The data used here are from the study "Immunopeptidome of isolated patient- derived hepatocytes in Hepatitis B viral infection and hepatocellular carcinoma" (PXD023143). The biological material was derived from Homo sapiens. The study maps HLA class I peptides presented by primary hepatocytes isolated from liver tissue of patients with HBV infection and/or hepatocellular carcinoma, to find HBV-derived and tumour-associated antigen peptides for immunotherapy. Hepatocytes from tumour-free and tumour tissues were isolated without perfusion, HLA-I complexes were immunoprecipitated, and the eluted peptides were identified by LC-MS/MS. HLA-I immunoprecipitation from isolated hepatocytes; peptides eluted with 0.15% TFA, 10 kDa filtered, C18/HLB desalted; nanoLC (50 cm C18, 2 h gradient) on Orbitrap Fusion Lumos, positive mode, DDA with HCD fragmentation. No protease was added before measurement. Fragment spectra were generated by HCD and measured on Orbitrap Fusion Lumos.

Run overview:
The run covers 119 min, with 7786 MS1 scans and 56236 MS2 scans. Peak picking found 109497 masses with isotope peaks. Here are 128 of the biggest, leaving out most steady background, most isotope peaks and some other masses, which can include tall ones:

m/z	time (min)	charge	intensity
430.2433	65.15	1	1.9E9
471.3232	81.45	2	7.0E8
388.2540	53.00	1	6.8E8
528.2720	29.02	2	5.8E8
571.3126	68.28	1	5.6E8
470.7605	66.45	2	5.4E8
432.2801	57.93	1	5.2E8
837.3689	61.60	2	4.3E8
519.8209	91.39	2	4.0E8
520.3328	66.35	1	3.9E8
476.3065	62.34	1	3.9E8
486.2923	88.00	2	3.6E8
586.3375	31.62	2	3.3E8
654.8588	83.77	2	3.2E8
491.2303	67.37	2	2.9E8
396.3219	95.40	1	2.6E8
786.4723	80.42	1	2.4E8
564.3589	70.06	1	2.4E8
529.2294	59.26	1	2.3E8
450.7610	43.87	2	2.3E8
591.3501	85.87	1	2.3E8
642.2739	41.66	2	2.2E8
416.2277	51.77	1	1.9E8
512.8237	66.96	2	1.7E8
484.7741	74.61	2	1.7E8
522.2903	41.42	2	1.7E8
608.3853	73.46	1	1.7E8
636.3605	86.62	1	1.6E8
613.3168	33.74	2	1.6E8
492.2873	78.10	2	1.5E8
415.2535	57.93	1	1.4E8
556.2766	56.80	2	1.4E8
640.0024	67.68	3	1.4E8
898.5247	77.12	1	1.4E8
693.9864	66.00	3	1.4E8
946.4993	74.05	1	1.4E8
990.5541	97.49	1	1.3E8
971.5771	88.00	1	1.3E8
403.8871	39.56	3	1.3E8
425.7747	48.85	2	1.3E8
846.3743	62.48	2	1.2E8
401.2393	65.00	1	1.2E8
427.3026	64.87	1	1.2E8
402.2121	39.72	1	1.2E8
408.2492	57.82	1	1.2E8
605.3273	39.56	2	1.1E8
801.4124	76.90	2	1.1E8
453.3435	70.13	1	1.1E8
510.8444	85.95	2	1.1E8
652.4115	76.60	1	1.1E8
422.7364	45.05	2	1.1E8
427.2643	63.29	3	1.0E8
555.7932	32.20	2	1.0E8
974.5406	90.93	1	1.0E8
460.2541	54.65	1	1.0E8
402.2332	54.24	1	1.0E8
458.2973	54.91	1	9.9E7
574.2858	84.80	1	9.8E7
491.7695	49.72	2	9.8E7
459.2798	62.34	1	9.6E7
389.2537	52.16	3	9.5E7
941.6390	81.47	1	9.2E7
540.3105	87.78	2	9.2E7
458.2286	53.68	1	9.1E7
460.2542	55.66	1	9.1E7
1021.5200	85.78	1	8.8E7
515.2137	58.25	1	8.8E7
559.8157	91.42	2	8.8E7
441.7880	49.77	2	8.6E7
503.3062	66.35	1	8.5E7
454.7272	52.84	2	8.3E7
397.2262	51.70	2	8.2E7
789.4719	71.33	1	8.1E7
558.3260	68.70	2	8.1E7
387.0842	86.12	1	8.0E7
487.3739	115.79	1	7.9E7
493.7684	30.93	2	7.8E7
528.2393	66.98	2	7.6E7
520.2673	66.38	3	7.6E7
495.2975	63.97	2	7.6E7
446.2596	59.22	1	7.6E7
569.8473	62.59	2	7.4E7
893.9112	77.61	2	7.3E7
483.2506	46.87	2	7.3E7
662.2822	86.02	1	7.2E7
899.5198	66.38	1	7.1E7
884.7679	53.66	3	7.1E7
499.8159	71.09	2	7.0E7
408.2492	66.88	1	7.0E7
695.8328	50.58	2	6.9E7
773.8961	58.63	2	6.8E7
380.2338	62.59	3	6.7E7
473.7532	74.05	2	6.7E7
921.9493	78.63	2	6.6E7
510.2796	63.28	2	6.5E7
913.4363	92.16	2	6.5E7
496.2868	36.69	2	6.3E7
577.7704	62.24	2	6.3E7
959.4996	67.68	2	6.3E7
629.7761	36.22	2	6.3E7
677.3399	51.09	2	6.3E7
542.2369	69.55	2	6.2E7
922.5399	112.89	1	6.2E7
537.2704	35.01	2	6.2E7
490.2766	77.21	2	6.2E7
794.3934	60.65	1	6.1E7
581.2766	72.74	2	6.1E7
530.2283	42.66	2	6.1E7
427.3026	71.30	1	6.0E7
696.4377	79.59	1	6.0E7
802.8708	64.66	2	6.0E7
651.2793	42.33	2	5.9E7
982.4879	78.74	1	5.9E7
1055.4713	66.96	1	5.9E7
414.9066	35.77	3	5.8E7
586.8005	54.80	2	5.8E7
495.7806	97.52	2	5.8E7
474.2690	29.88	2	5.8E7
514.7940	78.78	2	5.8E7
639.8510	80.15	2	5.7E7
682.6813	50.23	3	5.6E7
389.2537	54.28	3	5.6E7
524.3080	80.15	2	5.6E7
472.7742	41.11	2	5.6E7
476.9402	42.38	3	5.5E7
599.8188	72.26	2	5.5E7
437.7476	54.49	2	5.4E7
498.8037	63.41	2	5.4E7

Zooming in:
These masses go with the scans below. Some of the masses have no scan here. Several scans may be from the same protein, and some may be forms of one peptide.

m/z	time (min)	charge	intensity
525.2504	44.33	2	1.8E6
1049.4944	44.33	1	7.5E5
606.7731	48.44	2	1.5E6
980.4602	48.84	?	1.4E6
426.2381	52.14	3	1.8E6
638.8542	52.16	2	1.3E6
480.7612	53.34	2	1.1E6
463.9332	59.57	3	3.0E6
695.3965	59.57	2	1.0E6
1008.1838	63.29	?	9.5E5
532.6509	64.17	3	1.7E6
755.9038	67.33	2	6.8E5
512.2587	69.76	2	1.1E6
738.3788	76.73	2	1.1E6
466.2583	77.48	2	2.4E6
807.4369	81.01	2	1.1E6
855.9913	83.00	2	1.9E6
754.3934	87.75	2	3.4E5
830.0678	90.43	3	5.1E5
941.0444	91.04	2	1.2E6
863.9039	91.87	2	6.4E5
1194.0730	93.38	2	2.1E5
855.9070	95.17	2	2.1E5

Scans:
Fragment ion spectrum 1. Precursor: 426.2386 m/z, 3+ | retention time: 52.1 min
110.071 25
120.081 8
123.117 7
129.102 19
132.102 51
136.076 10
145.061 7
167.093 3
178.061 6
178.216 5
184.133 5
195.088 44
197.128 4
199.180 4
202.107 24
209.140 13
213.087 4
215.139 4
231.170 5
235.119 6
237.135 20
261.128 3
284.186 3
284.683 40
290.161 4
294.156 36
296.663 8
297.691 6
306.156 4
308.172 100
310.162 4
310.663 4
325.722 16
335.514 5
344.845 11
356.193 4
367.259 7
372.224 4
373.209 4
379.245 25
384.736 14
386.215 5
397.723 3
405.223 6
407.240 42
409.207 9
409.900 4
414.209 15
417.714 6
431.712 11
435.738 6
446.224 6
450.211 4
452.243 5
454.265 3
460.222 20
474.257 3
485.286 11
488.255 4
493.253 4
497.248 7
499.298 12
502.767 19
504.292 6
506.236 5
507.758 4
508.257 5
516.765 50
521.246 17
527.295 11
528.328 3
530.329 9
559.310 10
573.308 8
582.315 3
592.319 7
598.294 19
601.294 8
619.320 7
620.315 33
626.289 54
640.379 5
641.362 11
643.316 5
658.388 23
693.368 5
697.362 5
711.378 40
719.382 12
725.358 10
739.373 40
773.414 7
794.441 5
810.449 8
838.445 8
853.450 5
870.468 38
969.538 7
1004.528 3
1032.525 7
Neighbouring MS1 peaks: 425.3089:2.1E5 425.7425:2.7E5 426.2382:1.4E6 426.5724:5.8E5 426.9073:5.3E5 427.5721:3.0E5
Proposed peptide: IGHVPDQREII
Reliability: near certain, 99%
Matched peaks: 110.071 immonium H, 132.102 y1, 290.161 b3-H2O, 294.156 internal-GHV, 308.172 b3, 310.162 b6 2+, 379.245 a4, 407.240 b4, 414.209 internal-QRE, 435.738 y7 2+, 452.243 b8 2+, 497.248 internal-PDQR, 504.292 b5, 507.758 b9-H2O 2+, 508.257 b9-NH3 2+, 516.765 b9 2+, 527.295 internal-QREI, 530.329 y4, 573.308 b10 2+, 582.315 y10 2+, 619.320 b6, 626.289 internal-PDQRE, 640.379 y5-H2O, 641.362 y5-NH3, 658.388 y5, 739.373 internal-PDQREI, 773.414 y6, 870.468 y7, 969.538 y8, 1004.528 a9, 1032.525 b9

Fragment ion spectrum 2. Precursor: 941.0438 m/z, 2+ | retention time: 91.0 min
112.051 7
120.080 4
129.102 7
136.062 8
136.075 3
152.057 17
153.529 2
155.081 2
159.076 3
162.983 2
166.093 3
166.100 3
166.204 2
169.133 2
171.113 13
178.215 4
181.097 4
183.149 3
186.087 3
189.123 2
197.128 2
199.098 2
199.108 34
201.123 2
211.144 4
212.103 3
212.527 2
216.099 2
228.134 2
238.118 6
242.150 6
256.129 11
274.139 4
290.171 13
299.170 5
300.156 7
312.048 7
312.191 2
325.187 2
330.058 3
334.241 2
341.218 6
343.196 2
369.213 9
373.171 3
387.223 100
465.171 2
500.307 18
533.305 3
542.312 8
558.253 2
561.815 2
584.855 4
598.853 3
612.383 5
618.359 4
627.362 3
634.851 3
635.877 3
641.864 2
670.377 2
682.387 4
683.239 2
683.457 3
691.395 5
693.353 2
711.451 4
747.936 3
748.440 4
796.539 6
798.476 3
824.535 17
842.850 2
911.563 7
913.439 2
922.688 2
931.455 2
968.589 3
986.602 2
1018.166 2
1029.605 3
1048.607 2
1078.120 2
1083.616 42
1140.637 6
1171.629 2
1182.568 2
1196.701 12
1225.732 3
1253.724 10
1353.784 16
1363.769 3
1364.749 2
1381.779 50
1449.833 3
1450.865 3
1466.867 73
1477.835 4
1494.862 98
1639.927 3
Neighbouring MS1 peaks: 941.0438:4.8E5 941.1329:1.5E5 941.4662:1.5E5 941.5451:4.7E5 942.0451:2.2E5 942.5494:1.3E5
Proposed peptide: IQTLRVLSGDLGQLPTGI
Reliability: near certain, 99%
Matched peaks: 159.076 internal-TG, 171.113 y2-H2O, 181.097 internal-PT-H2O, 183.149 internal-LP-CO, 186.087 internal-GQ, 189.123 y2, 199.108 internal-PT, 201.123 internal-LS, 211.144 internal-LP, 238.118 internal-PTG-H2O, 242.150 b2, 256.129 internal-PTG, 290.171 y3, 299.170 internal-LGQ, 312.191 internal-LPT, 325.187 b3-H2O, 343.196 b3, 369.213 y4-H2O, 373.171 internal-LSGD, 387.223 y4, 500.307 y5, 533.305 b10-H2O 2+, 542.312 b10 2+, 598.853 b11 2+, 612.383 b5, 618.359 b12-H2O 2+, 627.362 b12 2+, 682.387 b13-H2O 2+, 683.457 a6, 691.395 b13 2+, 711.451 b6, 747.936 b14 2+, 748.440 b14 2+ isotope, 796.539 a7, 798.476 y8, 824.535 b7, 911.563 b8, 968.589 b9, 1083.616 b10, 1196.701 b11, 1225.732 a12, 1253.724 b12, 1353.784 a13, 1363.769 b13-H2O, 1364.749 b13-NH3, 1381.779 b13, 1466.867 a14, 1477.835 b14-NH3, 1494.862 b14, 1639.927 y16

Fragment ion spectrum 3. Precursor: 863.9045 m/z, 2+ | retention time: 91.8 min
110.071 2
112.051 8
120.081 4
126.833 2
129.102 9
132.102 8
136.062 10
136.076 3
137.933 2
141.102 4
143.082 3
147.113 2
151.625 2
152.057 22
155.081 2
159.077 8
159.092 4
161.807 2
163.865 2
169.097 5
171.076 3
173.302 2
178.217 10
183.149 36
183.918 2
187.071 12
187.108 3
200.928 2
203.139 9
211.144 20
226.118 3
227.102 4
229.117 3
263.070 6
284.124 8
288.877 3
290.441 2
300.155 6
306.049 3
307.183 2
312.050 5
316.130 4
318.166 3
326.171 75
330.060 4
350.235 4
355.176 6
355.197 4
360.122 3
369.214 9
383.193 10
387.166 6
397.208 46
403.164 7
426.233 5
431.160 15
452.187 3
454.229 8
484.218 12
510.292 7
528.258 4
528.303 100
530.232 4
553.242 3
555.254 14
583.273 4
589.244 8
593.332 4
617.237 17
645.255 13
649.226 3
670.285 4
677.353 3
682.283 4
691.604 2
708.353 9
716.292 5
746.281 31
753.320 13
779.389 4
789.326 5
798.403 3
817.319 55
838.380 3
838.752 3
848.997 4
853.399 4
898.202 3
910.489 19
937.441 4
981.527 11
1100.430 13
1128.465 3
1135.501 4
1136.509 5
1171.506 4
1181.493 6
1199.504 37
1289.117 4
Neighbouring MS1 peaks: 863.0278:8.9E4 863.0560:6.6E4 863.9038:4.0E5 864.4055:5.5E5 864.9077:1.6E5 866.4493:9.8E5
Proposed peptide: M[+15.9949]DPAWEAPEGVPIDAI
Reliability: near certain, 99%
Matched peaks: 132.102 y1, 159.092 immonium W, 203.139 y2, 263.070 b2, 284.124 internal-DPA, 300.155 y3-H2O, 318.166 y3, 326.171 internal-PID, 355.176 internal-PAW, 360.122 b3, 383.193 internal-PEGV, 387.166 internal-AWE, 397.208 internal-PIDA, 403.164 a4, 431.160 b4, 484.218 internal-PAWE, 510.292 y5-H2O, 528.303 y5, 553.242 b5-CH4SO, 555.254 internal-PAWEA, 589.244 a5, 593.332 internal-PEGVPI, 617.237 b5, 682.283 b6-CH4SO, 746.281 b6, 753.320 b7-CH4SO, 789.326 a7, 817.319 b7, 910.489 y9, 981.527 y10, 1100.430 b10, 1135.501 b11-CH4SO, 1136.509 b11-CH4SO isotope, 1171.506 a11, 1181.493 b11-H2O, 1199.504 b11

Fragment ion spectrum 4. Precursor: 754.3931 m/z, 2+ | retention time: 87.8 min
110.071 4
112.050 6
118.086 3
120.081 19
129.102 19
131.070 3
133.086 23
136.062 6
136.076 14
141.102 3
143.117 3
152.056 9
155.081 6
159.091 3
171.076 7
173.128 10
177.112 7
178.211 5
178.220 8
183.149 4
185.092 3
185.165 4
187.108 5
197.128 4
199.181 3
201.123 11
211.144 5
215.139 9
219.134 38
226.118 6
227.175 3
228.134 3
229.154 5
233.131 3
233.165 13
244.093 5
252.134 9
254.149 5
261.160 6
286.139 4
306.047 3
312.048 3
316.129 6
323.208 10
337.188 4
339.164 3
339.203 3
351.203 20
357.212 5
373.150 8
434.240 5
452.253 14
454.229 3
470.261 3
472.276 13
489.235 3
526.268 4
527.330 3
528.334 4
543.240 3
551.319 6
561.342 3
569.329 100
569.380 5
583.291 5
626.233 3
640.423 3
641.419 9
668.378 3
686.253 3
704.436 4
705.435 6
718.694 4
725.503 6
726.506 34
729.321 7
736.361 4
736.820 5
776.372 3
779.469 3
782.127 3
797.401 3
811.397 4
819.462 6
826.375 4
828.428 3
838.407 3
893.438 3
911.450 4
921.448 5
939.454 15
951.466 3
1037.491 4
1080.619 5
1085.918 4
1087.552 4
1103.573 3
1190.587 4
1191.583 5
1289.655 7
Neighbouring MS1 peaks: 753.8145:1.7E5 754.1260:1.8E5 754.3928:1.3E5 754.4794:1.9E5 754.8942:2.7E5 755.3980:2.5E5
Proposed peptide: WEGIDQPLPPGVTV
Reliability: near certain, 99%
Matched peaks: 118.086 y1, 159.091 immonium W, 201.123 y2-H2O, 219.134 y2, 252.134 internal-PPG, 254.149 internal-PGV, 286.139 internal-GID, 316.129 b2, 339.203 internal-QPL, 351.203 internal-PPGV, 357.212 y4-H2O, 373.150 b3, 452.253 internal-PPGVT, 454.229 internal-IDQP, 472.276 y5, 551.319 y6-H2O, 561.342 internal-PLPPGV, 569.329 y6, 729.321 b6, 779.469 y8, 826.375 b7, 921.448 b8-H2O, 939.454 b8, 1190.587 b11, 1289.655 b12

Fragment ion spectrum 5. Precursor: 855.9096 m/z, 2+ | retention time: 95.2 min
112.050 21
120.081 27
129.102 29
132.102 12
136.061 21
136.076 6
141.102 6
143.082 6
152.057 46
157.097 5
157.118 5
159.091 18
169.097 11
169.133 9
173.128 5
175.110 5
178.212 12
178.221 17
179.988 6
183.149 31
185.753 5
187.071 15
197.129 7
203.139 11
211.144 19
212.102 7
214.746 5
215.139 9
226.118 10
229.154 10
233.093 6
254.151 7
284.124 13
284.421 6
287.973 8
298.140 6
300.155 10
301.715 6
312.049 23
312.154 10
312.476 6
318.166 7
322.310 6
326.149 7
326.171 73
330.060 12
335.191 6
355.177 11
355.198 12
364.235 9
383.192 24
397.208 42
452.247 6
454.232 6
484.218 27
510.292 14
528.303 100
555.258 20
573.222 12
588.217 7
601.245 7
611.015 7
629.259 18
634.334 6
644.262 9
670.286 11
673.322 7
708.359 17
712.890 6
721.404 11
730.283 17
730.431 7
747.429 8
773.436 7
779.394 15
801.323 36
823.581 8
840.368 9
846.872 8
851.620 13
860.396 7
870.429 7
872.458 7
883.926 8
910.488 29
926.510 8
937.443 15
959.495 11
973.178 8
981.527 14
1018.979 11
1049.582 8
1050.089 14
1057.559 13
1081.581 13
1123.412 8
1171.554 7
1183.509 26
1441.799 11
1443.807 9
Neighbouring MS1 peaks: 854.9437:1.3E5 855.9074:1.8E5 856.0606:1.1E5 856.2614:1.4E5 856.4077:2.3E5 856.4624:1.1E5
Against scan 3, the neutral mass is about 15.99 Da lighter. Shared peaks include that scan's y1, y2, y3, y5, y9 and y10. Shifted by that mass: scan 3's b5 to 601.245, b6 to 730.283, b7 to 801.323, b11 to 1183.509.
Proposed peptide: MDPAWEAPEGVPIDAI
Reliability: very likely, 90%
Matched peaks: 132.102 y1, 159.091 immonium W, 203.139 y2, 254.151 internal-GVP, 284.124 internal-DPA, 298.140 internal-EAP, 300.155 y3-H2O, 318.166 y3, 326.171 internal-PID, 355.177 internal-PAW, 383.192 internal-PEGV, 397.208 internal-PIDA, 484.218 internal-PAWE, 510.292 y5-H2O, 528.303 y5, 555.258 internal-PAWEA, 601.245 b5, 730.283 b6, 801.323 b7, 910.488 y9, 981.527 y10, 1183.509 b11

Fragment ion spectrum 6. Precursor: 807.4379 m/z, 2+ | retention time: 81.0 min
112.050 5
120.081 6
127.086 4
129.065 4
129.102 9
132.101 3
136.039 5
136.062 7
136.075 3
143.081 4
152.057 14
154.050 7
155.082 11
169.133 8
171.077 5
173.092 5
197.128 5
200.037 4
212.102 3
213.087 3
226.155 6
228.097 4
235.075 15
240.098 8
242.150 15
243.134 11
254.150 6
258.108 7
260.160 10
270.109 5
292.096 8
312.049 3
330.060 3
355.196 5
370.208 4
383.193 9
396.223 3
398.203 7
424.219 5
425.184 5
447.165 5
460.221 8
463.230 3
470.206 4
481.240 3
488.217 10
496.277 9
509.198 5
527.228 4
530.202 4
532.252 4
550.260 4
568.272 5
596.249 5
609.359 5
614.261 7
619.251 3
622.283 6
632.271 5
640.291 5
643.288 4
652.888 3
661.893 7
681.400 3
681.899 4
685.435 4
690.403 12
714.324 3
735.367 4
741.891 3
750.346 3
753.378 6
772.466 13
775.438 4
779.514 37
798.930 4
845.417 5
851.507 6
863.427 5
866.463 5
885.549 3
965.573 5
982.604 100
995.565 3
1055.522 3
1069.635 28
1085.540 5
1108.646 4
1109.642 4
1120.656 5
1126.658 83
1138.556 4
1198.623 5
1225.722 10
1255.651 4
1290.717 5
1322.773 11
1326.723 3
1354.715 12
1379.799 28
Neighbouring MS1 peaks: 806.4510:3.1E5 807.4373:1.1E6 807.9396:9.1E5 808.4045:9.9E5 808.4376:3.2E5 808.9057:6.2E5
Proposed peptide: SM[+15.9949]GPVGSPLSRIGVQL
Reliability: near certain, 99%
Matched peaks: 127.086 internal-GP-CO, 132.101 y1, 155.082 internal-GP, 169.133 internal-PV-CO, 171.077 b2-CH4SO, 197.128 internal-PV, 228.097 b3-CH4SO, 235.075 b2, 242.150 y2-H2O, 243.134 y2-NH3, 254.150 internal-GPV, 260.160 y2, 292.096 b3, 355.196 internal-GSPL, 424.219 b5-CH4SO, 460.221 a5, 470.206 b5-H2O, 481.240 b6-CH4SO, 488.217 b5, 527.228 b6-H2O, 568.272 b7-CH4SO, 614.261 b7-H2O, 632.271 b7, 652.888 y13-H2O 2+, 661.893 y13 2+, 681.400 y14-H2O 2+, 681.899 y14-H2O 2+ isotope, 685.435 y6, 690.403 y14 2+, 741.891 b15 2+, 772.466 y7, 775.438 prec-CH4SO 2+, 798.930 prec-NH3 2+, 885.549 y8, 965.573 y9-NH3, 982.604 y9, 1069.635 y10, 1085.540 b11, 1108.646 y11-H2O, 1109.642 y11-H2O isotope, 1126.658 y11, 1198.623 b12, 1225.722 y12, 1255.651 b13, 1290.717 b14-CH4SO, 1322.773 y13, 1326.723 a14, 1354.715 b14, 1379.799 y14
Probable second peptide in the scan: EQPDGLILGM[+15.9949]GGQTAL [z=2] - 258.108 b2, 640.291 b6, 750.346 y8, 753.378 b7, 863.427 y9, 866.463 b8

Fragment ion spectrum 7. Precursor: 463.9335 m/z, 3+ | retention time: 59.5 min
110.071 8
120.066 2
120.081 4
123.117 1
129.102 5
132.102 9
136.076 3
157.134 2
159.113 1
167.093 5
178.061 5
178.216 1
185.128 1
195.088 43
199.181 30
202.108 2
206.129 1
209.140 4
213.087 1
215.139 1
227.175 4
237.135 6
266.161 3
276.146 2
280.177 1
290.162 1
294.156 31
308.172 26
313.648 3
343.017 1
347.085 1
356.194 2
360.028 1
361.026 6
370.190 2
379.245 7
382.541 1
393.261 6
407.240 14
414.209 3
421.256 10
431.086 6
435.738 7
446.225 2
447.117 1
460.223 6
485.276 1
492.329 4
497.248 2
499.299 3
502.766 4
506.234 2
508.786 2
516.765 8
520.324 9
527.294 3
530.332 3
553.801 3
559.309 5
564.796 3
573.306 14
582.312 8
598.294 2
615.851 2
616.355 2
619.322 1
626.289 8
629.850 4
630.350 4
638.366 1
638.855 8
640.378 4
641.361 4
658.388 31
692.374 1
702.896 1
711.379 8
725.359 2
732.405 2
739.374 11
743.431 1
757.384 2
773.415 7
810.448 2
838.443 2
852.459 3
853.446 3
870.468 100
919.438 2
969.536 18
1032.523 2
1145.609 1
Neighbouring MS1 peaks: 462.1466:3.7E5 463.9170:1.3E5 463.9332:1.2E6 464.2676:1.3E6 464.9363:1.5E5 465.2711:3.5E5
Against scan 1, this peptide measures about 113.08 Da heavier. Shared peaks include scan 1's y1, y4, y5, y6, y7, y7 2+, y8 and y10 2+. Moved by the same mass, divided by the ion's charge: that scan's b3 to 421.256 (b4 here), b4 to 520.324 (b5 here), b6 to 732.405 (b7 here), b8 2+ to 508.786 (b9 2+ here), b9 to 1145.609 (b10 here).
Proposed peptide: LIGHVPDQREII
Reliability: near certain, 99%
Matched peaks: 110.071 immonium H, 132.102 y1, 167.093 internal-GH-CO, 195.088 internal-GH, 199.181 a2, 209.140 internal-HV-CO, 213.087 internal-PD, 227.175 b2, 237.135 internal-HV, 294.156 internal-GHV, 308.172 internal-IGH, 393.261 a4, 407.240 internal-IGHV, 414.209 internal-QRE, 421.256 b4, 435.738 y7 2+, 485.276 y8 2+, 492.329 a5, 497.248 internal-PDQR, 508.786 b9 2+, 520.324 b5, 527.294 internal-QREI, 530.332 y4, 553.801 y9 2+, 564.796 b10-NH3 2+, 573.306 b10 2+, 582.312 y10 2+, 626.289 internal-PDQRE, 629.850 b11 2+, 630.350 b11 2+ isotope, 638.855 y11 2+, 640.378 y5-H2O, 641.361 y5-NH3, 658.388 y5, 732.405 b7, 739.374 internal-PDQREI, 773.415 y6, 852.459 y7-H2O, 853.446 y7-NH3, 870.468 y7, 969.536 y8, 1145.609 b10

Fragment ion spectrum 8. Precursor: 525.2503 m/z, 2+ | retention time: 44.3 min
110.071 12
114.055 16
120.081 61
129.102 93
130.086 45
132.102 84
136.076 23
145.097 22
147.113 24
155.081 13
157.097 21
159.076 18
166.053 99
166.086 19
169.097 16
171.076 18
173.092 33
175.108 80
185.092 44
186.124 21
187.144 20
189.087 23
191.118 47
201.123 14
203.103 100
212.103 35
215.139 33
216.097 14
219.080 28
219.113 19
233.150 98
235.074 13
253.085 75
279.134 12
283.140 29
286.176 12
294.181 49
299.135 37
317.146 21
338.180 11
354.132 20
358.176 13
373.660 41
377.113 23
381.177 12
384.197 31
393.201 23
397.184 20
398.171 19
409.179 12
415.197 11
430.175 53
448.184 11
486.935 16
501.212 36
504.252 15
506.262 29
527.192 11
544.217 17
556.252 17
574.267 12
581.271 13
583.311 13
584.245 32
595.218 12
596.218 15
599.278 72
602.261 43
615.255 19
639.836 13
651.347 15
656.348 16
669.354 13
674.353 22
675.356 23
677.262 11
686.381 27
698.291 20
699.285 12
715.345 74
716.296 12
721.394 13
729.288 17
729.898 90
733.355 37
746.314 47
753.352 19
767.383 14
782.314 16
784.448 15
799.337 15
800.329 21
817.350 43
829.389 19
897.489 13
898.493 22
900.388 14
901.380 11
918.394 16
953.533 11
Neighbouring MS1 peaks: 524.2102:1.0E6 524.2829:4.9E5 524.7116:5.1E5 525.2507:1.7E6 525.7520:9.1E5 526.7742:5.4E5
Proposed peptide: TTNPNAM[+15.9949]ATI
Reliability: near certain, 99%
Matched peaks: 132.102 y1, 175.108 a2, 185.092 b2-H2O, 203.103 b2, 215.139 y2-H2O, 233.150 y2, 283.140 internal-PNA, 286.176 y3-H2O, 299.135 b3-H2O, 317.146 b3, 397.184 internal-NPNA, 430.175 internal-PNAM[+15.9949], 501.212 internal-PNAM[+15.9949]A, 504.252 y5-H2O, 581.271 b6-H2O, 599.278 b6, 602.261 internal-PNAM[+15.9949]AT, 669.354 y7-CH4SO, 715.345 y7-H2O, 729.288 b7-NH3, 733.355 y7, 746.314 b7, 753.352 b8-CH4SO, 799.337 b8-H2O, 800.329 b8-NH3, 817.350 b8, 829.389 y8-H2O, 900.388 b9-H2O, 901.380 b9-NH3, 918.394 b9

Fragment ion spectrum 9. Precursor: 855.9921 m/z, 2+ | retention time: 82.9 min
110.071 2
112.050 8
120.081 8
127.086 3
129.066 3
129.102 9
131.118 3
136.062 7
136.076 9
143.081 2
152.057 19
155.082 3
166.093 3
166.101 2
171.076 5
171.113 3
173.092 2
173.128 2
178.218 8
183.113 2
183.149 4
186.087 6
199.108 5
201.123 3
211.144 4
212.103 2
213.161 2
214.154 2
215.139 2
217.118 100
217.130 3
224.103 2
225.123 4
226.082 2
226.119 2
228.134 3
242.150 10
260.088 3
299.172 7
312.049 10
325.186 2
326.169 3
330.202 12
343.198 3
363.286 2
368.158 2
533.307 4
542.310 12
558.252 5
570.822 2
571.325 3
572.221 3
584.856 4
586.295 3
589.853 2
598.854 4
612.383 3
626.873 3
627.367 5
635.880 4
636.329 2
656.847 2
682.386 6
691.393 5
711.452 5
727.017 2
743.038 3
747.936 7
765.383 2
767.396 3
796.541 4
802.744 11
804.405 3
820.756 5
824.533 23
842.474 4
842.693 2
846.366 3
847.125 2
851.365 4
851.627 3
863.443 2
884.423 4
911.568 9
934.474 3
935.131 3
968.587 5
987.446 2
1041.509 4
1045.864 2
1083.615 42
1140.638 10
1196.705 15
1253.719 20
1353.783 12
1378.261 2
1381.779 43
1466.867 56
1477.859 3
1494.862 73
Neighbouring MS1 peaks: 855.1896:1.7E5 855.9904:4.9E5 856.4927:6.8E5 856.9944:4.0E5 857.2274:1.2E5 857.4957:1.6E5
Against scan 2, this peptide measures about 170.10 Da lighter. The peaks in common include scan 2's b11, b11 2+, b12, b12 2+, b13, b13 2+, b14 and b14 2+. Shifted by that mass: that scan's y4 to 217.118 (y2 here), y5 to 330.202 (y3 here).
Proposed peptide: IQTLRVLSGDLGQLPT
Reliability: near certain, 99%
Matched peaks: 171.113 internal-LG, 173.128 internal-LS-CO, 183.113 internal-LS-H2O, 183.149 internal-LP-CO, 186.087 internal-GQ, 199.108 y2-H2O, 201.123 internal-LS, 211.144 internal-LP, 213.161 internal-VL, 214.154 a2, 215.139 internal-TL, 217.118 y2, 225.123 b2-NH3, 242.150 b2, 260.088 internal-SGD, 299.172 internal-LGQ, 325.186 b3-H2O, 326.169 b3-NH3, 330.202 y3, 343.198 b3, 533.307 b10-H2O 2+, 542.310 b10 2+, 589.853 b11-H2O 2+, 598.854 b11 2+, 612.383 b5, 627.367 b12 2+, 682.386 b13-H2O 2+, 691.393 b13 2+, 711.452 b6, 747.936 b14 2+, 796.541 a7, 824.533 b7, 911.568 b8, 968.587 b9, 1083.615 b10, 1196.705 b11, 1253.719 b12, 1353.783 a13, 1381.779 b13, 1466.867 a14, 1494.862 b14

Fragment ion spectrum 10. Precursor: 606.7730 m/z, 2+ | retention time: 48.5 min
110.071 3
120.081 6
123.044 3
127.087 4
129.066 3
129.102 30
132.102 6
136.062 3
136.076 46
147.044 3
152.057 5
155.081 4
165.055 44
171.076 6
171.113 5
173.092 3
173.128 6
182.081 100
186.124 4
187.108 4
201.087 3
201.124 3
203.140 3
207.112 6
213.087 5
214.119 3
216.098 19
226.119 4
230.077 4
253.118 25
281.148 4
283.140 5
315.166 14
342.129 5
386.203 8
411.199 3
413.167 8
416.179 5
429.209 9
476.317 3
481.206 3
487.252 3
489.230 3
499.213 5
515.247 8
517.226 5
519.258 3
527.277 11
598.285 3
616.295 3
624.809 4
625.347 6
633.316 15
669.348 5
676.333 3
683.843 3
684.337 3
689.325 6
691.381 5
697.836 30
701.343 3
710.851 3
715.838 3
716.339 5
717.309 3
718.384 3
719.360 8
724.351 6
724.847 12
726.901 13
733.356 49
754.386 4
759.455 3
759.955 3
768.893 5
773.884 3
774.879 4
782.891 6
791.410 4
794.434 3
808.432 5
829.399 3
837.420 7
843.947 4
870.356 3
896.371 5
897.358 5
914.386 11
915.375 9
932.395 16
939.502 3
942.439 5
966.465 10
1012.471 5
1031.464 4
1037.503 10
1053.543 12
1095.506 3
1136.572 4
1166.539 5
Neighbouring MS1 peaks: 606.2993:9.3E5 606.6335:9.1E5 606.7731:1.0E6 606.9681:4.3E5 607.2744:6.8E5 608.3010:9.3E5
Proposed peptide: TNVAETSDGGVY
Reliability: near certain, 98%
Matched peaks: 136.076 immonium Y, 182.081 y1, 214.119 internal-GGV, 216.098 b2, 230.077 internal-DGG, 281.148 y2, 315.166 b3, 386.203 b4, 487.252 a5, 515.247 b5, 598.285 b6-H2O, 616.295 b6, 914.386 b10-H2O, 915.375 b10-NH3, 932.395 b10, 1031.464 b11

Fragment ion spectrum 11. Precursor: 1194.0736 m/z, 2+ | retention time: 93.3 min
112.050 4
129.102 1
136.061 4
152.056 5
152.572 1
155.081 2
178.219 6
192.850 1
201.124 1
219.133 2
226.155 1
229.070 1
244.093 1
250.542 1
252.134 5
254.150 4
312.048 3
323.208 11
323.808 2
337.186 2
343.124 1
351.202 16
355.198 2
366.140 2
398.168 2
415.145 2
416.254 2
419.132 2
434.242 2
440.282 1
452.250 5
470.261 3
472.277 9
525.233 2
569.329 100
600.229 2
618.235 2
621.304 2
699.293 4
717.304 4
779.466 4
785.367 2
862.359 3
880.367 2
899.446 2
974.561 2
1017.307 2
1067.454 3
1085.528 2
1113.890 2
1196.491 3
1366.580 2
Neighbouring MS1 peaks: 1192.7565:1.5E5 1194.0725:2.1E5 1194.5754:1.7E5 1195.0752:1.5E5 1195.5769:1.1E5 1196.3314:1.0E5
Against scan 4, the neutral mass is about 879.36 Da heavier. Shared peaks include that scan's y2, y5, y6 and y8.
Proposed peptide: AETSDGGVYWEGIDQPLPPGVTV
Reliability: very likely, 90%
Matched peaks: 155.081 internal-PG, 201.124 y2-H2O, 219.133 y2, 244.093 internal-DQ, 252.134 internal-PPG, 254.150 internal-PGV, 351.202 internal-PPGV, 355.198 internal-PGVT, 452.250 internal-PPGVT, 472.277 y5, 569.329 y6, 600.229 b7-H2O, 618.235 b7, 699.293 b8-H2O, 717.304 b8, 779.466 y8, 862.359 b9-H2O, 880.367 b9

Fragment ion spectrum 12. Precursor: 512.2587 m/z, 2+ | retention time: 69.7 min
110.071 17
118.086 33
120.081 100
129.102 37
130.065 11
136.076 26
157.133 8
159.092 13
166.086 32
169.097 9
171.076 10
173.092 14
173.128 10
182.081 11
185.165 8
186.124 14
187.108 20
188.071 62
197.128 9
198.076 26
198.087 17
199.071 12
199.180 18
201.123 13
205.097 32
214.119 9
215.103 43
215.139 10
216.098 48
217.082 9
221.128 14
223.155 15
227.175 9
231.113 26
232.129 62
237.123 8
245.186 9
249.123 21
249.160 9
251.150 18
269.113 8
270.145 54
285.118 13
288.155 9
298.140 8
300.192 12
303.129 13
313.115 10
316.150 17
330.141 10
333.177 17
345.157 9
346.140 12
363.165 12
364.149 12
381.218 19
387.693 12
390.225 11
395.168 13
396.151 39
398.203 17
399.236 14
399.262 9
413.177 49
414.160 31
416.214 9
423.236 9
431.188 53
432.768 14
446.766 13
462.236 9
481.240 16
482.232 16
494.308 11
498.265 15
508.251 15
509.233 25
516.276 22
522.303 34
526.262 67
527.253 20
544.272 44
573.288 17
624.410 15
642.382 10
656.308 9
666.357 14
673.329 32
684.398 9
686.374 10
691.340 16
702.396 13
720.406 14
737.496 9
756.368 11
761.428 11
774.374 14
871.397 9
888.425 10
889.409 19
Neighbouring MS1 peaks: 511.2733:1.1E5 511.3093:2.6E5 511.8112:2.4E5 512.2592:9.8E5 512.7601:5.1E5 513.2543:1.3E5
Proposed peptide: QSNTIFTNV
Reliability: near certain, 99%
Matched peaks: 118.086 y1, 120.081 immonium F, 198.087 b2-H2O, 199.071 b2-NH3, 214.119 y2-H2O, 215.103 y2-NH3, 216.098 b2, 232.129 y2, 285.118 internal-SNT-H2O, 303.129 internal-SNT, 313.115 b3-NH3, 316.150 y3-NH3, 330.141 b3, 333.177 y3, 345.157 internal-FTN-H2O, 363.165 internal-FTN, 413.177 b4-H2O, 414.160 b4-NH3, 416.214 internal-SNTI, 431.188 b4, 462.236 y4-H2O, 516.276 a5, 526.262 b5-H2O, 544.272 b5, 673.329 b6-H2O, 691.340 b6, 774.374 b7-H2O, 888.425 b8-H2O, 889.409 b8-NH3

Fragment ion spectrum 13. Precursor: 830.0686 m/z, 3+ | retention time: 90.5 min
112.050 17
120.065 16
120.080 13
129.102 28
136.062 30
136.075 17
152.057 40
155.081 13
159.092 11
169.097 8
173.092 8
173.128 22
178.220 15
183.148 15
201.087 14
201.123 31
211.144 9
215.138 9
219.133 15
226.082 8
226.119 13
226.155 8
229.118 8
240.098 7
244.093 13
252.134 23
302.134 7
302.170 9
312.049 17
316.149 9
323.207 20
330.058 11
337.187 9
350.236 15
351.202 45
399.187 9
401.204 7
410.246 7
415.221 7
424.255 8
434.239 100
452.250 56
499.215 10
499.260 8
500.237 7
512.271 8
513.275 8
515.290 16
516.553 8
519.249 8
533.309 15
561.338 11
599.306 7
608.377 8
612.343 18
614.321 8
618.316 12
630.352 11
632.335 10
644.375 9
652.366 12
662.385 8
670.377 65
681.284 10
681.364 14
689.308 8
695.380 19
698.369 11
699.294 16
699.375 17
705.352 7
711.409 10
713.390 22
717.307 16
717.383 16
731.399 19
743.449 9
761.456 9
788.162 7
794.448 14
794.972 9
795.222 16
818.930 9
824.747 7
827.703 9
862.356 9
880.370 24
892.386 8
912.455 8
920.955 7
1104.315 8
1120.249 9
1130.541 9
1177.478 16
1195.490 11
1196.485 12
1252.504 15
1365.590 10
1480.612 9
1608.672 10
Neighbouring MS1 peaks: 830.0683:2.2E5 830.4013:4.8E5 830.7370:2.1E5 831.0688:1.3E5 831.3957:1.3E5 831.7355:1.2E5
Against scan 11, this peptide measures about 101.05 Da heavier. Recurring here: that scan's b8 and b9. Shifted by that mass: that scan's y6 to 670.377 (y7 here).
Proposed peptide: AETSDGGVYWEGIDQPLPPGVTVT
Reliability: near certain, 99%
Matched peaks: 120.065 y1, 136.075 immonium Y, 159.092 immonium W, 173.092 a2, 201.087 b2, 201.123 y2-H2O, 219.133 y2, 252.134 internal-PPG, 302.134 b3, 302.170 y3-H2O, 351.202 internal-PPGV, 452.250 internal-PPGVT, 561.338 internal-PLPPGV, 652.366 y7-H2O, 670.377 y7, 689.308 a8, 699.294 b8-H2O, 717.307 b8, 862.356 b9-H2O, 880.370 b9, 1177.478 b11-H2O, 1195.490 b11, 1196.485 b11 isotope, 1252.504 b12, 1365.590 b13, 1480.612 b14, 1608.672 b15

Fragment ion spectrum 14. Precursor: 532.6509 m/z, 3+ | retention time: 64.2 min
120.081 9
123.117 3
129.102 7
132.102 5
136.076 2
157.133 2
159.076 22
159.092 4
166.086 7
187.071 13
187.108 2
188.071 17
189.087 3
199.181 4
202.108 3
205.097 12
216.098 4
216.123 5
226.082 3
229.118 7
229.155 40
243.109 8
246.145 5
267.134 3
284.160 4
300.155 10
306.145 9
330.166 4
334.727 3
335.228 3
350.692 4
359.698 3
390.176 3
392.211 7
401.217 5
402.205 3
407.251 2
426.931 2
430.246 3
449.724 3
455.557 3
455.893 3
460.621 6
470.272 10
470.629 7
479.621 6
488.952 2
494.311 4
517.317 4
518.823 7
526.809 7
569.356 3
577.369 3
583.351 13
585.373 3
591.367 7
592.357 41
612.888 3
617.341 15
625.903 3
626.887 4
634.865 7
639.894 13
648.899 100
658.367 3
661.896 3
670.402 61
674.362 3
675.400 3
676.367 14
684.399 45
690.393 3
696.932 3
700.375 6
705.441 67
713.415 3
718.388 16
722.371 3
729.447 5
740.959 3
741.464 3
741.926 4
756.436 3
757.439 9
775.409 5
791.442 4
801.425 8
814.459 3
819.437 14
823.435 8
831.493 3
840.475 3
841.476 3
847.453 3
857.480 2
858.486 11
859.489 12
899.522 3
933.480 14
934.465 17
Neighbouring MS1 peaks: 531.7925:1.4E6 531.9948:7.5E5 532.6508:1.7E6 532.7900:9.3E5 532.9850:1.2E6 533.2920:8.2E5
Proposed peptide: DAIIFGGRRPKGVPL
Reliability: near certain, 99%
Matched peaks: 120.081 immonium F, 132.102 y1, 159.076 a2, 187.071 b2, 205.097 internal-FG, 229.155 y2, 300.155 b3, 470.629 y13 3+, 494.311 y14 3+, 518.823 y10 2+, 592.357 y11 2+, 634.865 b12 2+, 648.899 y12 2+, 675.400 b13-H2O 2+, 684.399 b13 2+, 696.932 y13-NH3 2+, 705.441 y13 2+, 740.959 y14 2+, 741.464 y14 2+ isotope

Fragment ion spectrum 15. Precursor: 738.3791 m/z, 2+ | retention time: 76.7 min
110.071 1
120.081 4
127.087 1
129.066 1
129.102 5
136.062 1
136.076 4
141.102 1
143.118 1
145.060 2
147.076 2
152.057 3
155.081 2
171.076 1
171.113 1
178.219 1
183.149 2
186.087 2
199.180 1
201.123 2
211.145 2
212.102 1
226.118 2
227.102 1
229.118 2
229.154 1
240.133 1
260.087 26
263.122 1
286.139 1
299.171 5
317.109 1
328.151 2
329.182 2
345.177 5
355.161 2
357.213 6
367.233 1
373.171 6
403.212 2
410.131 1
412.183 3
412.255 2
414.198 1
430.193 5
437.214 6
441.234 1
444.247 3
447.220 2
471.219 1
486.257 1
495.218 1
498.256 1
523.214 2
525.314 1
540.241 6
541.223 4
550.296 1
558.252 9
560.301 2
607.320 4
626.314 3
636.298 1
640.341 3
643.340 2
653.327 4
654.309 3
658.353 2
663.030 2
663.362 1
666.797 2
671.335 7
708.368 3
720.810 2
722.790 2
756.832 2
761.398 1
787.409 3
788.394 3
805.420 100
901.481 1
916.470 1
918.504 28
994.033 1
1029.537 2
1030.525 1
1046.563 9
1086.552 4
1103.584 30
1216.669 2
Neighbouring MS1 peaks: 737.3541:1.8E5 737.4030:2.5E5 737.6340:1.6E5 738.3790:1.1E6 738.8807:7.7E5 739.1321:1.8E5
Proposed peptide: SGDLGQLPTGIRDF
Reliability: near certain, 99%
Matched peaks: 120.081 immonium F, 143.118 internal-LG-CO, 145.060 b2, 171.113 internal-LG, 183.149 internal-LP-CO, 186.087 internal-GQ, 201.123 internal-DL-CO, 211.145 internal-LP, 229.118 internal-DL, 260.087 b3, 286.139 internal-GDL, 299.171 internal-LGQ, 345.177 a4, 355.161 b4-H2O, 373.171 b4, 403.212 y7 2+, 412.183 b5-H2O, 412.255 internal-LGQL, 414.198 internal-DLGQ, 430.193 b5, 437.214 y3, 525.314 internal-PTGIR, 540.241 b6-H2O, 541.223 b6-NH3, 550.296 y4, 558.252 b6, 607.320 y5, 640.341 internal-PTGIRD, 643.340 a7, 653.327 b7-H2O, 654.309 b7-NH3, 671.335 b7, 708.368 y6, 787.409 y7-H2O, 788.394 y7-NH3, 805.420 y7, 901.481 y8-NH3, 918.504 y8, 1029.537 y9-NH3, 1046.563 y9, 1086.552 y10-NH3, 1103.584 y10, 1216.669 y11

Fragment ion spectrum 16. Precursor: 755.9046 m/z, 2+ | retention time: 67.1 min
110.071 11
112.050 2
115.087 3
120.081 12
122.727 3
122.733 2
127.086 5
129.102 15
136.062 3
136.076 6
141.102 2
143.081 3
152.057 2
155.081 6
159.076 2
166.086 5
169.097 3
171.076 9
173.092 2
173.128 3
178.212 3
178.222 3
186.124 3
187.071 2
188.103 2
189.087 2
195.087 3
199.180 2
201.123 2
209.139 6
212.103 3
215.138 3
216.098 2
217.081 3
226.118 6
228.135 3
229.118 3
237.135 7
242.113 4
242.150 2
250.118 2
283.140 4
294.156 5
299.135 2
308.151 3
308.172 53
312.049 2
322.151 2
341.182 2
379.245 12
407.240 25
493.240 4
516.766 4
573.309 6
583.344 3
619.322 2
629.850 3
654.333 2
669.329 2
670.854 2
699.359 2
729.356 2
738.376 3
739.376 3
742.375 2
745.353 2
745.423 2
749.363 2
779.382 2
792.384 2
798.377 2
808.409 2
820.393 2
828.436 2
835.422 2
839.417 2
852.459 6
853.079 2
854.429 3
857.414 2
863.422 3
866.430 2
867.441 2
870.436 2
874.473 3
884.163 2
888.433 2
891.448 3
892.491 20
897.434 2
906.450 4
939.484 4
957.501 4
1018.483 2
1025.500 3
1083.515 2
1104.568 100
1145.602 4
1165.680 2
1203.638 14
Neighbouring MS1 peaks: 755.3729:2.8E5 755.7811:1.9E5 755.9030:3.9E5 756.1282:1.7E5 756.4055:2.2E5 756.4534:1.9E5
Relative to scan 1, this peptide measures about 234.10 Da heavier. The peaks in common include scan 1's b3, b4, b6, b9 2+ and b10 2+. Shifted by that mass, divided by the ion's charge: that scan's y5 to 892.491 (y7 here), y7 to 1104.568 (y9 here), y8 to 1203.638 (y10 here), y10 2+ to 699.359 (y12 2+ here).
Proposed peptide: IGHVPDQREIISF
Reliability: near certain, 99%
Matched peaks: 110.071 immonium H, 120.081 immonium F, 166.086 y1, 173.128 internal-IS-CO, 195.087 internal-GH, 201.123 internal-IS, 209.139 internal-HV-CO, 237.135 internal-HV, 294.156 internal-GHV, 308.172 b3, 379.245 a4, 407.240 b4, 516.766 b9 2+, 573.309 b10 2+, 619.322 b6, 629.850 b11 2+, 670.854 y11 2+, 699.359 y12 2+, 739.376 internal-PDQREI, 874.473 y7-H2O, 892.491 y7, 1104.568 y9, 1145.602 b10, 1203.638 y10

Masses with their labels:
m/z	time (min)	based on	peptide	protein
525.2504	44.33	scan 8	TTNPNAM[+15.9949]ATI	PCK2
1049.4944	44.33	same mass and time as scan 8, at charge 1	TTNPNAM[+15.9949]ATI	PCK2
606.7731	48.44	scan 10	TNVAETSDGGVY	PCK2 (or a close relative)
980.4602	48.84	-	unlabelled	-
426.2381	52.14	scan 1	IGHVPDQREII	PCK2
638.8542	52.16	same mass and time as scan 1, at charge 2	IGHVPDQREII	PCK2
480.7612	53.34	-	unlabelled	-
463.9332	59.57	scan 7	LIGHVPDQREII	PCK2
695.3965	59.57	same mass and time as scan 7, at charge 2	LIGHVPDQREII	PCK2
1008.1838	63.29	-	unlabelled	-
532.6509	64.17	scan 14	DAIIFGGRRPKGVPL	PCK2
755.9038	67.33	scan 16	IGHVPDQREIISF	PCK2
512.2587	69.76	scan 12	QSNTIFTNV	PCK2
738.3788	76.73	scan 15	SGDLGQLPTGIRDF	PCK2
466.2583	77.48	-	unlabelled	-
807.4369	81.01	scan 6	SM[+15.9949]GPVGSPLSRIGVQL	PCK2
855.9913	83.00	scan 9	IQTLRVLSGDLGQLPT	PCK2
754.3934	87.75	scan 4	WEGIDQPLPPGVTV	PCK2
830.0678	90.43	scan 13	AETSDGGVYWEGIDQPLPPGVTVT	PCK2
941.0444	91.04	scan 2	IQTLRVLSGDLGQLPTGI	PCK2
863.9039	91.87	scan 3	M[+15.9949]DPAWEAPEGVPIDAI	PCK2
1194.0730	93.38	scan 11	AETSDGGVYWEGIDQPLPPGVTV	PCK2
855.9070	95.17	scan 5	MDPAWEAPEGVPIDAI	PCK2

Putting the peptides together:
- Scans 1, 2, 3, 4, 5, 6, 7, 8, 9, 10, 11, 12, 13, 14, 15 and 16: 15 peptides of Phosphoenolpyruvate carboxykinase [GTP], mitochondrial (PCK2, Q16822). These scans cover residues 27-47, 163-178, 236-249, 360-402 and 434-461 of its 640 residues. 1 of the peptides could also come from a close relative.